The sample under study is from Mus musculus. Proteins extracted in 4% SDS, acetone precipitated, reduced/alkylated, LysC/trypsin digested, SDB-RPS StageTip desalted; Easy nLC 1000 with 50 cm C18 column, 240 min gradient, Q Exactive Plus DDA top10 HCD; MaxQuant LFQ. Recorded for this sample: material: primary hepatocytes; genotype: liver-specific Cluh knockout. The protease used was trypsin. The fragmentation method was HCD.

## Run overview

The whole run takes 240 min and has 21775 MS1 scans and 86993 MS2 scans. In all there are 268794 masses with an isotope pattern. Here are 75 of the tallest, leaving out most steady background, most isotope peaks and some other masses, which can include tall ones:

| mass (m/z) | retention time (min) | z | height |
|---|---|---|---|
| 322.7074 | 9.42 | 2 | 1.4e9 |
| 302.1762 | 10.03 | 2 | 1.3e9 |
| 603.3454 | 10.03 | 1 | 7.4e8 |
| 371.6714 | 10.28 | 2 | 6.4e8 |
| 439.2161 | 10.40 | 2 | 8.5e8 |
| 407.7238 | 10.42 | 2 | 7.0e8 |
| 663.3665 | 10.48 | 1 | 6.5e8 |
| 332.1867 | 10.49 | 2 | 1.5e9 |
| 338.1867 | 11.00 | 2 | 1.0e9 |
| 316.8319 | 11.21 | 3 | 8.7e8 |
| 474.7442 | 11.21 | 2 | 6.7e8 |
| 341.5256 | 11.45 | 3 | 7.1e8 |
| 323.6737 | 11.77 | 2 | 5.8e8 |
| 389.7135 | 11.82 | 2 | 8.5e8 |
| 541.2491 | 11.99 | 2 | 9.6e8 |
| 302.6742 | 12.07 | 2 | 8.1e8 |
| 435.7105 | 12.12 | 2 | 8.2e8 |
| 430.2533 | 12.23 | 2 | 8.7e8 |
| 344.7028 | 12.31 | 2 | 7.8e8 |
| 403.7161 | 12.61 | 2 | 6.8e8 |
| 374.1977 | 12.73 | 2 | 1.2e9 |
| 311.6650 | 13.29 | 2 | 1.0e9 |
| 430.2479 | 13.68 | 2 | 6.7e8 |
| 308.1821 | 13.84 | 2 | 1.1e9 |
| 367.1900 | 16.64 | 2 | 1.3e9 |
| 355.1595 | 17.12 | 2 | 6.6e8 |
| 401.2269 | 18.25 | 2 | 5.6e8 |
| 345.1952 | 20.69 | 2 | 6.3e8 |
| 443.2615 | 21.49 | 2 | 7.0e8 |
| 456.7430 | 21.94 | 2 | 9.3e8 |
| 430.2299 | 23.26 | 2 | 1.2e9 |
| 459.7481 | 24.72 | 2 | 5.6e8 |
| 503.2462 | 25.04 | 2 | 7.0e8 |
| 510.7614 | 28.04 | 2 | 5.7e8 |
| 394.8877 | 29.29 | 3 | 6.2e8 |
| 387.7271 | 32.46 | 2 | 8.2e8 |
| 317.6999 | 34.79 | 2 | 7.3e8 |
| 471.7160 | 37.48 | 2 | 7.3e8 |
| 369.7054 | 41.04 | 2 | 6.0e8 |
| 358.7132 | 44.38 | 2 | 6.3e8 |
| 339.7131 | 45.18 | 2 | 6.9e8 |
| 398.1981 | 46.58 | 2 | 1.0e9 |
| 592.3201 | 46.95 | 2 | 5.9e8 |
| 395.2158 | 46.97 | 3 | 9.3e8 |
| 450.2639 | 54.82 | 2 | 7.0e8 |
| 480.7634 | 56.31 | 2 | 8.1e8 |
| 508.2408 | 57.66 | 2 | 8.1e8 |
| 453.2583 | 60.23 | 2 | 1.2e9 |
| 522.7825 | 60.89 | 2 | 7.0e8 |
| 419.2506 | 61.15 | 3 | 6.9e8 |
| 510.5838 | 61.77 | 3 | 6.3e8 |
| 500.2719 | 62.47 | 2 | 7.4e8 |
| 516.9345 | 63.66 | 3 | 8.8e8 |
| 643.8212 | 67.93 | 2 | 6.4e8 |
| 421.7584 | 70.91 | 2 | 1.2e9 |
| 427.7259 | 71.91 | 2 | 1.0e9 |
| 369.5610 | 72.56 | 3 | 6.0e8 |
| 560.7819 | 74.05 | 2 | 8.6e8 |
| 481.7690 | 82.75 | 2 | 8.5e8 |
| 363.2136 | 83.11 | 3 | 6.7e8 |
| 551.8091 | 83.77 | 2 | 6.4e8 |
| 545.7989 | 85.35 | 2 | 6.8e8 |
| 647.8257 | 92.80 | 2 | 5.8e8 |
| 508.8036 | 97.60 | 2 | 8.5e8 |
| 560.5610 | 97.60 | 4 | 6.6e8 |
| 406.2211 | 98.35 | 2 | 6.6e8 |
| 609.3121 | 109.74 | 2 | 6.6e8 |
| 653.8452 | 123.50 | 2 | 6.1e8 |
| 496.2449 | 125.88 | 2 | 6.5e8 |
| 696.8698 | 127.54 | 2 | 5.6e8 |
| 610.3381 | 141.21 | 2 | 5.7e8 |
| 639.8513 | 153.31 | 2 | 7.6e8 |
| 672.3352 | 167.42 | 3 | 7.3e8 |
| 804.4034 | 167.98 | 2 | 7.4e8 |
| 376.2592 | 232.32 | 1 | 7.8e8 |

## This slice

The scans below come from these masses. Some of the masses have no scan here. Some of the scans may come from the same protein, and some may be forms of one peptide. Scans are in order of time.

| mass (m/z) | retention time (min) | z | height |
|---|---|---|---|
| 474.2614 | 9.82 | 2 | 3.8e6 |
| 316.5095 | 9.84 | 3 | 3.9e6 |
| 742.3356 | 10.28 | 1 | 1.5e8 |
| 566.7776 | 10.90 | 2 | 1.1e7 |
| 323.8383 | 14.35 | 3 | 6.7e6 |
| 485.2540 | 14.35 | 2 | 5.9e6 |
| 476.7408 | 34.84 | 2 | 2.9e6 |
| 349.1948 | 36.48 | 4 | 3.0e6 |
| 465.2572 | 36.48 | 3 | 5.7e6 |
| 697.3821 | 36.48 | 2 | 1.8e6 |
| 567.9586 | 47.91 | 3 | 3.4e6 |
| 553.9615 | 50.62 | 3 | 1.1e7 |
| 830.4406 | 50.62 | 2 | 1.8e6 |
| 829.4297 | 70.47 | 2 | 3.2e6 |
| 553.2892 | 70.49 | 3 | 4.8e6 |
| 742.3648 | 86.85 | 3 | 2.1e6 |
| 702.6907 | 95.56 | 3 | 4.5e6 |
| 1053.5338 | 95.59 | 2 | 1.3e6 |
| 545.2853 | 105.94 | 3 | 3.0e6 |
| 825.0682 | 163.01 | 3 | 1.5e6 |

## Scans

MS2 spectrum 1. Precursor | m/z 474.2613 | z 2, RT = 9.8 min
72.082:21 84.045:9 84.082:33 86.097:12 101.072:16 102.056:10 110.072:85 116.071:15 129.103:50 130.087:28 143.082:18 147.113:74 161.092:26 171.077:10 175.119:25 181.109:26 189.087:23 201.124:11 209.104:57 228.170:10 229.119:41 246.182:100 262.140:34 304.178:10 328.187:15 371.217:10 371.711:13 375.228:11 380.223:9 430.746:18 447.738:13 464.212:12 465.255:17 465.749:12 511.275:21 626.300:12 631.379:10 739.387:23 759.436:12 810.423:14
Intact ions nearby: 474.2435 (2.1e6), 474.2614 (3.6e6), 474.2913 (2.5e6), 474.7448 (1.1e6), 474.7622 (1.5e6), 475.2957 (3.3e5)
Fragment ions: y1 +K = 147.113, y5 = 631.379, y6 +Q = 759.436, y6 2+ = 380.223, y7 2+ +T = 430.746, b2 +ST = 189.087, y1-H2O = 129.103, y1-NH3 = 130.087, y6-H2O 2+ = 371.217, y6-NH3 2+ = 371.711, b2-H2O = 171.077, a2 = 161.092, precursor-H2O 2+ = 465.255, precursor-NH3 2+ = 465.749, immonium E-H2O = 84.045, immonium K-NH3 = 84.082, immonium L/I = 86.097, immonium Q = 101.072, immonium E = 102.056
Best match: STQNKLEK - 99%
Protein: Nucleoprotein TPR (Tpr, F6ZDS4)

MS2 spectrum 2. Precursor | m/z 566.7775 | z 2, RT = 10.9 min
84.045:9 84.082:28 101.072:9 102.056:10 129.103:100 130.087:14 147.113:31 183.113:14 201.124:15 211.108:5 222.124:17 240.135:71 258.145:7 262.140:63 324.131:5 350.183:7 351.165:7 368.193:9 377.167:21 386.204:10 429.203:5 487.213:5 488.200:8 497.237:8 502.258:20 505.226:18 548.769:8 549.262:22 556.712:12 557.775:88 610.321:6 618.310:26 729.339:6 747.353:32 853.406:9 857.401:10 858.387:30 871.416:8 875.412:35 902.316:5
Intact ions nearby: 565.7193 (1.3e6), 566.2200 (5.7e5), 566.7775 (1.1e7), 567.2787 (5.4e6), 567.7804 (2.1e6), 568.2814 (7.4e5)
Fragment ions: y1 +K = 147.113, y2 +D = 262.140, y3 +D = 377.167, y4 +Q = 505.226, y5 +L = 618.310, y6 +E = 747.353, y7 +Q = 875.412, y8 2+ +K = 502.258, b2 +EK = 258.145, b3 +Q = 386.204, b7 = 871.416, y1-H2O = 129.103, y1-NH3 = 130.087, y4-H2O = 487.213, y4-NH3 = 488.200, y6-H2O = 729.339, y7-H2O = 857.401, y7-NH3 = 858.387, y7-H2O 2+ = 429.203, b2-H2O = 240.135, b3-H2O = 368.193, b4-H2O = 497.237, b5-H2O = 610.321, b7-H2O = 853.406, a1 = 102.056, precursor-H2O 2+ = 557.775, immonium E-H2O = 84.045, immonium K-NH3 = 84.082, immonium Q = 101.072
Best match: EKQELQDDK - 99%
Protein: Nucleoprotein TPR (Tpr, F6ZDS4)

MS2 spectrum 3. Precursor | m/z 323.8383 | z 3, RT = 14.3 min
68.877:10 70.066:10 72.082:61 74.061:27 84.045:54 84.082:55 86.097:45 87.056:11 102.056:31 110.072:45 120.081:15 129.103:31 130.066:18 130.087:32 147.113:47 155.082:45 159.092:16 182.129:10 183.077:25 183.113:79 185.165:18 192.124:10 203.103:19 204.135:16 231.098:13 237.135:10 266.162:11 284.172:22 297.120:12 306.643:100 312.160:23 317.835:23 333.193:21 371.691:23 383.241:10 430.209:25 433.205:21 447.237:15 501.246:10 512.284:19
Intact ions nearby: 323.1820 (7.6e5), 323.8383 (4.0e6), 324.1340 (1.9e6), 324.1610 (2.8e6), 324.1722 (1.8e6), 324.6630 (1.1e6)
Fragment ions: y1 +K = 147.113, y1 2+ = 74.061, y2 +H = 284.172, y3 +V = 383.241, y3 2+ = 192.124, y4 +E = 512.284, y6 2+ +TE = 371.691, y1-H2O = 129.103, y1-NH3 = 130.087, y2-H2O = 266.162, precursor-H2O 3+ = 317.835, immonium V = 72.082, immonium E-H2O = 84.045, immonium K-NH3 = 84.082, immonium E = 102.056, immonium H = 110.072
Best match: QVTEEVHK - 99%
Protein: Nucleoprotein TPR (Tpr, F6ZDS4)

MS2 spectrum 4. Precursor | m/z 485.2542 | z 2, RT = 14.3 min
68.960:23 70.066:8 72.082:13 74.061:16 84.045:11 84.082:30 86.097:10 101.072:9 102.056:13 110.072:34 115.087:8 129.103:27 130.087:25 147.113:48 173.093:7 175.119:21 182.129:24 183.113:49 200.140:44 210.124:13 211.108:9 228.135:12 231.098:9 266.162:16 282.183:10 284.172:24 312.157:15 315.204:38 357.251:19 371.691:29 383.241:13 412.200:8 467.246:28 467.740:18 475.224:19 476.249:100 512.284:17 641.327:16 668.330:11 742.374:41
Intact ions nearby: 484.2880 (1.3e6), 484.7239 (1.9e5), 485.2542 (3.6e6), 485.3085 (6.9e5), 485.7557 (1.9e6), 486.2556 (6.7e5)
Same neutral mass as scan 3, in a different charge state and at about the same time. The peaks in common include scan 3's y1, y2, y3, y4 and y6 2+.
Fragment ions: y1 +K = 147.113, y2 +H = 284.172, y3 +V = 383.241, y4 +E = 512.284, y5 +E = 641.327, y6 +T = 742.374, y6 2+ = 371.691, b2 +QV = 228.135, b7 2+ = 412.200, y1-H2O = 129.103, y1-NH3 = 130.087, y2-H2O = 266.162, b2-H2O = 210.124, b2-NH3 = 211.108, b3-NH3 = 312.157, b6-H2O = 668.330, a1 = 101.072, a2 = 200.140, precursor-H2O 2+ = 476.249, int TE = 231.098, immonium V = 72.082, immonium T = 74.061, immonium E-H2O = 84.045, immonium K-NH3 = 84.082, immonium E = 102.056, immonium H = 110.072
Best match: QVTEEVHK - 99%
Protein: Nucleoprotein TPR (Tpr, F6ZDS4)

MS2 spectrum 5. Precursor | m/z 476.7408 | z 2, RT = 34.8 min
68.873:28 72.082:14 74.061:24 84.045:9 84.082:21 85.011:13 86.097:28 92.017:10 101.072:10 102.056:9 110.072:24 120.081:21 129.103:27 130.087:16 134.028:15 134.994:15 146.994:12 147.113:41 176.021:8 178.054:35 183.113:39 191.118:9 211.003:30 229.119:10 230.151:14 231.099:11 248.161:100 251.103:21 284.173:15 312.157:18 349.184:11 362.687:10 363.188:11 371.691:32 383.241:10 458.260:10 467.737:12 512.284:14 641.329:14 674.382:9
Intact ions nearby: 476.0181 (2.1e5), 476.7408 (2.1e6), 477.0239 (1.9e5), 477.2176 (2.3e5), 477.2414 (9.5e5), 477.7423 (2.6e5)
Relative to scan 3, the neutral mass is about 17.03 Da lighter. Shared peaks include scan 3's y1, y2, y3, y4 and y6 2+.
Fragment ions: y1 +K = 147.113, y2 +H = 284.173, y3 +V = 383.241, y4 +E = 512.284, y5 +E = 641.329, y6 2+ +T = 371.691, b3 +(-17.03)-QVT = 312.157, y1-H2O = 129.103, y1-NH3 = 130.087, y6-H2O 2+ = 362.687, a1 = 84.045, a2 = 183.113, precursor-H2O 2+ = 467.737, immonium V = 72.082, immonium T = 74.061, immonium K-NH3 = 84.082, immonium Q = 101.072, immonium E = 102.056, immonium H = 110.072
Best match: (-17.03)-QVTEEVHK - 99%
Protein: Nucleoprotein TPR (Tpr, F6ZDS4)

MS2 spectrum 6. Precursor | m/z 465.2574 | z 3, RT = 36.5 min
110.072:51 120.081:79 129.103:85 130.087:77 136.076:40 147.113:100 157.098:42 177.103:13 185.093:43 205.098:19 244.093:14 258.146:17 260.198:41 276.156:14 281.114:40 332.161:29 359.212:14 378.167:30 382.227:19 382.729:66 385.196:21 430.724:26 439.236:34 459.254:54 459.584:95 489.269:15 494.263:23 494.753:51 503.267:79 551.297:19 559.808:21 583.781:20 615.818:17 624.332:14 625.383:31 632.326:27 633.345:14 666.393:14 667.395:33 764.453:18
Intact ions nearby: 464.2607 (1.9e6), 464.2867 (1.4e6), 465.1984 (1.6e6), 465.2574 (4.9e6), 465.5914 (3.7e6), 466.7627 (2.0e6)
Fragment ions: y1 +K = 147.113, y2 +E = 276.156, y5 +DQI = 632.326, y6 2+ +H = 385.196, b5 = 625.383, b7 2+ +HD = 439.236, b8 2+ +Q = 503.267, b9 2+ +I = 559.808, b10 2+ +E = 624.332, y1-H2O = 129.103, y1-NH3 = 130.087, y2-H2O = 258.146, b7-NH3 2+ = 430.724, b8-H2O 2+ = 494.263, b8-NH3 2+ = 494.753, b9-NH3 2+ = 551.297, b10-NH3 2+ = 615.818, precursor-H2O 3+ = 459.254, precursor-NH3 3+ = 459.584, int DQ = 244.093, immonium H = 110.072
Best match: QNRLLHDQIEK - 99%
Protein: Nucleoprotein TPR (Tpr, F6ZDS4)

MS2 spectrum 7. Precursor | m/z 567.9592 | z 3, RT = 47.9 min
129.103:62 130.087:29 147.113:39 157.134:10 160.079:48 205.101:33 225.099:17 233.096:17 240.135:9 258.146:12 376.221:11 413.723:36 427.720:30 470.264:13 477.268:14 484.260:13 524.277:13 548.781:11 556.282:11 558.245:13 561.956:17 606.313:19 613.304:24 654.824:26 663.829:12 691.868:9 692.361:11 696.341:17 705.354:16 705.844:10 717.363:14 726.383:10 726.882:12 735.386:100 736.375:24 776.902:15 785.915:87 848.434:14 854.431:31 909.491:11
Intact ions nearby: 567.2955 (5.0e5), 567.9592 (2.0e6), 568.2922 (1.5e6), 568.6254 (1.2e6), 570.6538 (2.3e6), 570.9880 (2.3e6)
Fragment ions: y1 +K = 147.113, y3 +TQ = 376.221, y4 +T = 477.268, y5 +E = 606.313, y7 +LE = 848.434, y11 2+ = 691.868, y12 2+ +S = 735.386, y13 2+ +T = 785.915, y13 3+ = 524.277, b2 +MT = 233.096, b6 = 717.363, b7 +H = 854.431, b7 2+ = 427.720, b8 2+ +L = 484.260, b9 2+ +E = 548.781, b10 2+ +E = 613.304, b11 2+ +T = 663.829, y1-H2O = 129.103, y1-NH3 = 130.087, y2-NH3 = 258.146, y12-H2O 2+ = 726.383, y12-NH3 2+ = 726.882, y13-H2O 2+ = 776.902, b11-H2O 2+ = 654.824, b12-H2O 2+ = 705.354, b12-NH3 2+ = 705.844, a2 = 205.101, precursor-H2O 3+ = 561.956
Best match: MTSIRQHLEETTQK - 99%
Protein: Nucleoprotein TPR (Tpr, F6ZDS4)

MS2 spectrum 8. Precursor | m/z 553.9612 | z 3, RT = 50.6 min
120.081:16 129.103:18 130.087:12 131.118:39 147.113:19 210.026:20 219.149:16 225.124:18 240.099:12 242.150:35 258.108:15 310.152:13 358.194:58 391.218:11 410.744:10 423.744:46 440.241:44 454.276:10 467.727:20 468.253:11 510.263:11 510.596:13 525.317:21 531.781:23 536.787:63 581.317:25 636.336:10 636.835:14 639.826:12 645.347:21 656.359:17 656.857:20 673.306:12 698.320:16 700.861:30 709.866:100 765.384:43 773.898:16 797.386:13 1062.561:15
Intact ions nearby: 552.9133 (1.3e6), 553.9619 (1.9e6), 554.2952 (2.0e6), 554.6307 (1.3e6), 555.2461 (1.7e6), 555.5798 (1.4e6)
Fragment ions: y1 +K = 147.113, y7 2+ = 423.744, y9 +TD = 1062.561, y9 2+ = 531.781, y10 2+ +V = 581.317, y11 2+ +Q = 645.347, y12 2+ +E = 709.866, y13 2+ +Q = 773.898, b2 +LQ = 242.150, y1-H2O = 129.103, y1-NH3 = 130.087, y6-H2O 2+ = 358.194, y11-H2O 2+ = 636.336, y11-NH3 2+ = 636.835, y12-H2O 2+ = 700.861, y13-NH3 2+ = 765.384, b2-NH3 = 225.124, int QE-H2O = 240.099, int QE = 258.108
Best match: LQEQVTDLRSQNTK - 99%
Protein: Nucleoprotein TPR (Tpr, F6ZDS4)

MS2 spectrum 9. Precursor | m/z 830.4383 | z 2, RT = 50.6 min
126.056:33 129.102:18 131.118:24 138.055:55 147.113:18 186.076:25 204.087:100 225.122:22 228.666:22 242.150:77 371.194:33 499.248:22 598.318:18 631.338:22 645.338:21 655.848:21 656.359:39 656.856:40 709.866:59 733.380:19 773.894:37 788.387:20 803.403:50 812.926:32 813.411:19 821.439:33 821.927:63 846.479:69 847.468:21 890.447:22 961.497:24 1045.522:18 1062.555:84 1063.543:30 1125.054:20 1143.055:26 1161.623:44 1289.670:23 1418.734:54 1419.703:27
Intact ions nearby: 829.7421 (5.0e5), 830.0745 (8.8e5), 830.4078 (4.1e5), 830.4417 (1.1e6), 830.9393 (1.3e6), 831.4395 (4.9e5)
Same neutral mass as scan 8, in a different charge state and at about the same time. The peaks in common include that scan's b2, y1, y9, y11 2+, y12 2+ and y13 2+.
Fragment ions: y1 +K = 147.113, y7 = 846.479, y8 +D = 961.497, y9 +T = 1062.555, y10 +V = 1161.623, y11 +Q = 1289.670, y11 2+ = 645.338, y12 +E = 1418.734, y12 2+ = 709.866, y13 2+ +Q = 773.894, b2 +LQ = 242.150, b3 +E = 371.194, b4 +Q = 499.248, b5 +V = 598.318, y1-H2O = 129.102, y9-NH3 = 1045.522, b2-NH3 = 225.122, precursor-H2O 2+ = 821.439, precursor-NH3 2+ = 821.927
Best match: LQEQVTDLRSQNTK - 99%
Protein: Nucleoprotein TPR (Tpr, F6ZDS4)

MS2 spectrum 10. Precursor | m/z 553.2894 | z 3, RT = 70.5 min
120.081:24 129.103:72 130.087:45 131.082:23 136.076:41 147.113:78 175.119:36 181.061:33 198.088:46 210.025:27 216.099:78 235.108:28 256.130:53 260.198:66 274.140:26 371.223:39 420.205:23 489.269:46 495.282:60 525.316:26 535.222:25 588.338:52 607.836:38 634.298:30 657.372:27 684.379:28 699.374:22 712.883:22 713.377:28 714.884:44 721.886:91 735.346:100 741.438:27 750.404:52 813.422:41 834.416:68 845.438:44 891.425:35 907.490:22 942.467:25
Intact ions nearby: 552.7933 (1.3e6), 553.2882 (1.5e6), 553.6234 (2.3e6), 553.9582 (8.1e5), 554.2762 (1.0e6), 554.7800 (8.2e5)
Fragment ions: y1 +K = 147.113, y2 +L = 260.198, y4 +ND = 489.269, y5 +V = 588.338, y7 +EQ = 845.438, y12 2+ = 721.886, b2 +SQ = 216.099, b6 = 684.379, b7 +E = 813.422, b8 +E = 942.467, y1-H2O = 129.103, y1-NH3 = 130.087, y6-NH3 = 699.374, y12-H2O 2+ = 712.883, y12-NH3 2+ = 713.377, b2-H2O = 198.088
Best match: SQLRQAEEQVNDLK - 99%
Protein: Nucleoprotein TPR (Tpr, F6ZDS4)

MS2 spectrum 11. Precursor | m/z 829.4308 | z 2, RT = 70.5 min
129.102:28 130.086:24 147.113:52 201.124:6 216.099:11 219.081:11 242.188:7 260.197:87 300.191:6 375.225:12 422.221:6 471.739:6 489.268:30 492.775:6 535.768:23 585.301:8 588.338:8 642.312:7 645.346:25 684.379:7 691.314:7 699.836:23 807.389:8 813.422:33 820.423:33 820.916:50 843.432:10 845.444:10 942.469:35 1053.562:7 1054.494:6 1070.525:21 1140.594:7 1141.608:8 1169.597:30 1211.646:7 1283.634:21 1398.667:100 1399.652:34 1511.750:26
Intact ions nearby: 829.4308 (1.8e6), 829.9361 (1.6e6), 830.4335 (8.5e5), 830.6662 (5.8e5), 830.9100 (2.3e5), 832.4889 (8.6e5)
Same neutral mass as scan 10, in a different charge state and at about the same time. The peaks in common include that scan's b6, b7, b8, y1, y2, y4, y5 and y7.
Fragment ions: y1 +K = 147.113, y2 +L = 260.197, y3 +D = 375.225, y4 +N = 489.268, y5 +V = 588.338, y7 +EQ = 845.444, b2 +SQ = 216.099, b6 = 684.379, b7 +E = 813.422, b8 +E = 942.469, b8 2+ = 471.739, b9 +Q = 1070.525, b9 2+ = 535.768, b10 +V = 1169.597, b10 2+ = 585.301, b11 +N = 1283.634, b12 +D = 1398.667, b12 2+ = 699.836, b13 +L = 1511.750, y1-H2O = 129.102, y1-NH3 = 130.086, y2-H2O = 242.188, precursor-H2O 2+ = 820.423, precursor-NH3 2+ = 820.916
Best match: SQLRQAEEQVNDLK - 99%
Protein: Nucleoprotein TPR (Tpr, F6ZDS4)

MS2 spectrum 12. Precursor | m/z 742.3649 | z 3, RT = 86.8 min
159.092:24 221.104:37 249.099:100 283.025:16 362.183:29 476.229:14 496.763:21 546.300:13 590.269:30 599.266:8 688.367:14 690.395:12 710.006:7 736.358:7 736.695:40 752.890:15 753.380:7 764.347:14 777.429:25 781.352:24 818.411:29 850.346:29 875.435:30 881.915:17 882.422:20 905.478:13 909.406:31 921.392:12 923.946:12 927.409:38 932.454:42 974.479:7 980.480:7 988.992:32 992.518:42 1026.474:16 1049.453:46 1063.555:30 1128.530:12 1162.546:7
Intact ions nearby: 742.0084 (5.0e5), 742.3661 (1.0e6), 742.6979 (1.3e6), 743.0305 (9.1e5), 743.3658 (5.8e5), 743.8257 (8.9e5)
Fragment ions: y6 = 690.395, y7 +S = 777.429, y8 +Q = 905.478, y9 +S = 992.518, y9 2+ = 496.763, y10 +A = 1063.555, y13 2+ +AQL = 688.367, y14 2+ +E = 752.890, y15 2+ +M = 818.411, y16 2+ +N = 875.435, y17 2+ +N = 932.454, y18 2+ +L = 988.992, b2 +(-17.03)-QH = 249.099, b3 +L = 362.183, b4 +N = 476.229, b5 +N = 590.269, b7 +ME = 850.346, b8 +A = 921.392, b9 +Q = 1049.453, b10 +L = 1162.546, y17-NH3 2+ = 923.946, y18-NH3 2+ = 980.480, a2 = 221.104, precursor-H2O 3+ = 736.358, precursor-NH3 3+ = 736.695
Best match: (-17.03)-QHLNNMEAQLASQSTQRTGK - 99%
Protein: Nucleoprotein TPR (Tpr, F6ZDS4)

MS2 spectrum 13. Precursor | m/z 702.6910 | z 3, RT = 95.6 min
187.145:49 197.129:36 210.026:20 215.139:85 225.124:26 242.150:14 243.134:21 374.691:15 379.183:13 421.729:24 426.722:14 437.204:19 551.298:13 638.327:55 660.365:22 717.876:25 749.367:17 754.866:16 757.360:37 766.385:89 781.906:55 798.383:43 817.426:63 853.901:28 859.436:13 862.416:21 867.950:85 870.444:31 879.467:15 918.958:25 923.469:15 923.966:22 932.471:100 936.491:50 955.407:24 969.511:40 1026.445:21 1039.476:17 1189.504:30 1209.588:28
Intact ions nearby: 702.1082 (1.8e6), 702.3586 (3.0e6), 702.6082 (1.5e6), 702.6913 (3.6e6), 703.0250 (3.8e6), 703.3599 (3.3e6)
Fragment ions: y4 = 551.298, y5 +S = 638.327, y6 +Q = 766.385, y7 +I = 879.467, y8 +G = 936.491, y11 2+ +RNL = 660.365, y12 2+ +D = 717.876, y13 2+ +Q = 781.906, y14 2+ +A = 817.426, y15 2+ +T = 867.950, y16 2+ +E = 932.471, b2 +EL = 243.134, y6-H2O 2+ = 374.691, y15-NH3 2+ = 859.436, y16-H2O 2+ = 923.469, y16-NH3 2+ = 923.966, b2-H2O = 225.124, b9-H2O = 1039.476, b11-H2O = 1209.588, a2 = 215.139, int IQ = 242.150
Best match: ELETAQDRNLGIQSQFTR - 99%
Protein: Nucleoprotein TPR (Tpr, F6ZDS4)

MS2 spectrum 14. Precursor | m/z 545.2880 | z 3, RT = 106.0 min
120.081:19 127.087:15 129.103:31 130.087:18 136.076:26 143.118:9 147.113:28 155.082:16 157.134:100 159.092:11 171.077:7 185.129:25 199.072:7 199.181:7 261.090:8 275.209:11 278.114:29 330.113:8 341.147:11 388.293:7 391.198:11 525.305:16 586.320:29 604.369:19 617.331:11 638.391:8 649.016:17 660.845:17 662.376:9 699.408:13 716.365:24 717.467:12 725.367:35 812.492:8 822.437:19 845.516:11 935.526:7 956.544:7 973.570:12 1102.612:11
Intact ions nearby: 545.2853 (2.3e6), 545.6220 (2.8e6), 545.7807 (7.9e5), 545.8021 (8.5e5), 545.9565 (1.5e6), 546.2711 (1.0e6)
Fragment ions: y1 +K = 147.113, y2 +K = 275.209, y3 +L = 388.293, y5 +SE = 604.369, y7 +QL = 845.516, y8 +Q = 973.570, y9 +E = 1102.612, y10 2+ +M = 617.331, y11 2+ +S = 660.845, y12 2+ +E = 725.367, b2 +AI = 185.129, y1-H2O = 129.103, y1-NH3 = 130.087, y8-NH3 = 956.544, y12-H2O 2+ = 716.365, a2 = 157.134, int ME = 261.090
Best match: AIESMEQQLSELKK - 99%
Protein: Nucleoprotein TPR (Tpr, F6ZDS4)
Further peaks fit a co-eluting peptide: YNILPVADGK/2 at m/z 545.30, with b2 = 278.114, b3 = 391.198, y6 = 586.320, y7 = 699.408, y8 = 812.492

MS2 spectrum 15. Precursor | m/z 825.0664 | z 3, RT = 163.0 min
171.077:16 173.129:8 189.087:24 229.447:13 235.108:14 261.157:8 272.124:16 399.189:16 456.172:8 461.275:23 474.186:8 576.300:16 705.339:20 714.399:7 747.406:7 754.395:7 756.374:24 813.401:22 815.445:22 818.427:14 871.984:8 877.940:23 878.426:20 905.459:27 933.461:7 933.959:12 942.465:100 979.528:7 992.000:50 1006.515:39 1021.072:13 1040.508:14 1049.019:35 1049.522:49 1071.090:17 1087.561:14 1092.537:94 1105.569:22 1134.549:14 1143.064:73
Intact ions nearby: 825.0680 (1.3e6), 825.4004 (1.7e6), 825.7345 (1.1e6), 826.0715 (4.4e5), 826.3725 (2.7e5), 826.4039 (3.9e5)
Fragment ions: y2 +NK = 261.157, y4 +SL = 461.275, y5 +D = 576.300, y6 +E = 705.339, y7 +L = 818.427, y8 +S = 905.459, y9 +T = 1006.515, y10 +V = 1105.569, y15 2+ = 877.940, y16 2+ +E = 942.465, y17 2+ +V = 992.000, y18 2+ +N = 1049.019, y19 2+ +S = 1092.537, y20 2+ +T = 1143.064, b2 +TS = 189.087, y10-H2O = 1087.561, y16-H2O 2+ = 933.461, y16-NH3 2+ = 933.959, y18-NH3 2+ = 1040.508, y20-NH3 2+ = 1134.549, b2-H2O = 171.077, b3-H2O = 272.124, b5-NH3 = 474.186, y18 2+ M+1 = 1049.522
Best match: TSTSNVEQYRAMVTSLEDSLNK - 99%
Protein: Nucleoprotein TPR (Tpr, F6ZDS4)

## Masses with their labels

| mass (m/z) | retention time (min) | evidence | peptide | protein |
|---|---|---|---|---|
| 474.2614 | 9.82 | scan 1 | STQNKLEK | Tpr |
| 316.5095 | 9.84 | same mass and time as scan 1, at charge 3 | STQNKLEK | Tpr |
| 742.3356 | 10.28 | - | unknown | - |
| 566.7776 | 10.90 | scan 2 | EKQELQDDK | Tpr |
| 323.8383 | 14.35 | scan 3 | QVTEEVHK | Tpr |
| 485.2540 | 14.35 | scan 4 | QVTEEVHK | Tpr |
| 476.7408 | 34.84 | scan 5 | (-17.03)-QVTEEVHK | Tpr |
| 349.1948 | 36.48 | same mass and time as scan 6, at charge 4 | QNRLLHDQIEK | Tpr |
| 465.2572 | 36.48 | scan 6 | QNRLLHDQIEK | Tpr |
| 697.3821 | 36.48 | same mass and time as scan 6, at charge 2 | QNRLLHDQIEK | Tpr |
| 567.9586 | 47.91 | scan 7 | MTSIRQHLEETTQK | Tpr |
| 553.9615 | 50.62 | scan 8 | LQEQVTDLRSQNTK | Tpr |
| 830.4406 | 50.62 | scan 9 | LQEQVTDLRSQNTK | Tpr |
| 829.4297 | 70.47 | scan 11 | SQLRQAEEQVNDLK | Tpr |
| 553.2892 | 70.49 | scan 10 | SQLRQAEEQVNDLK | Tpr |
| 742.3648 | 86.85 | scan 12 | (-17.03)-QHLNNMEAQLASQSTQRTGK | Tpr |
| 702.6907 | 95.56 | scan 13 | ELETAQDRNLGIQSQFTR | Tpr |
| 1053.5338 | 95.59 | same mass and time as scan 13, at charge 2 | ELETAQDRNLGIQSQFTR | Tpr |
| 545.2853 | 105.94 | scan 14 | AIESMEQQLSELKK | Tpr |
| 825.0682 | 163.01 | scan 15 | TSTSNVEQYRAMVTSLEDSLNK | Tpr |

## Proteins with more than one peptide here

- Scans 1, 2, 3, 4, 5, 6, 7, 8, 9, 10, 11, 12, 13, 14 and 15: 11 peptides of Nucleoprotein TPR (Tpr, F6ZDS4). These scans cover residues 94-101, 172-189, 774-787, 980-999, 1013-1026, 1031-1052, 1055-1062, 1088-1096, 1099-1112, 1180-1193 and 1229-1239 of its 2431 residues.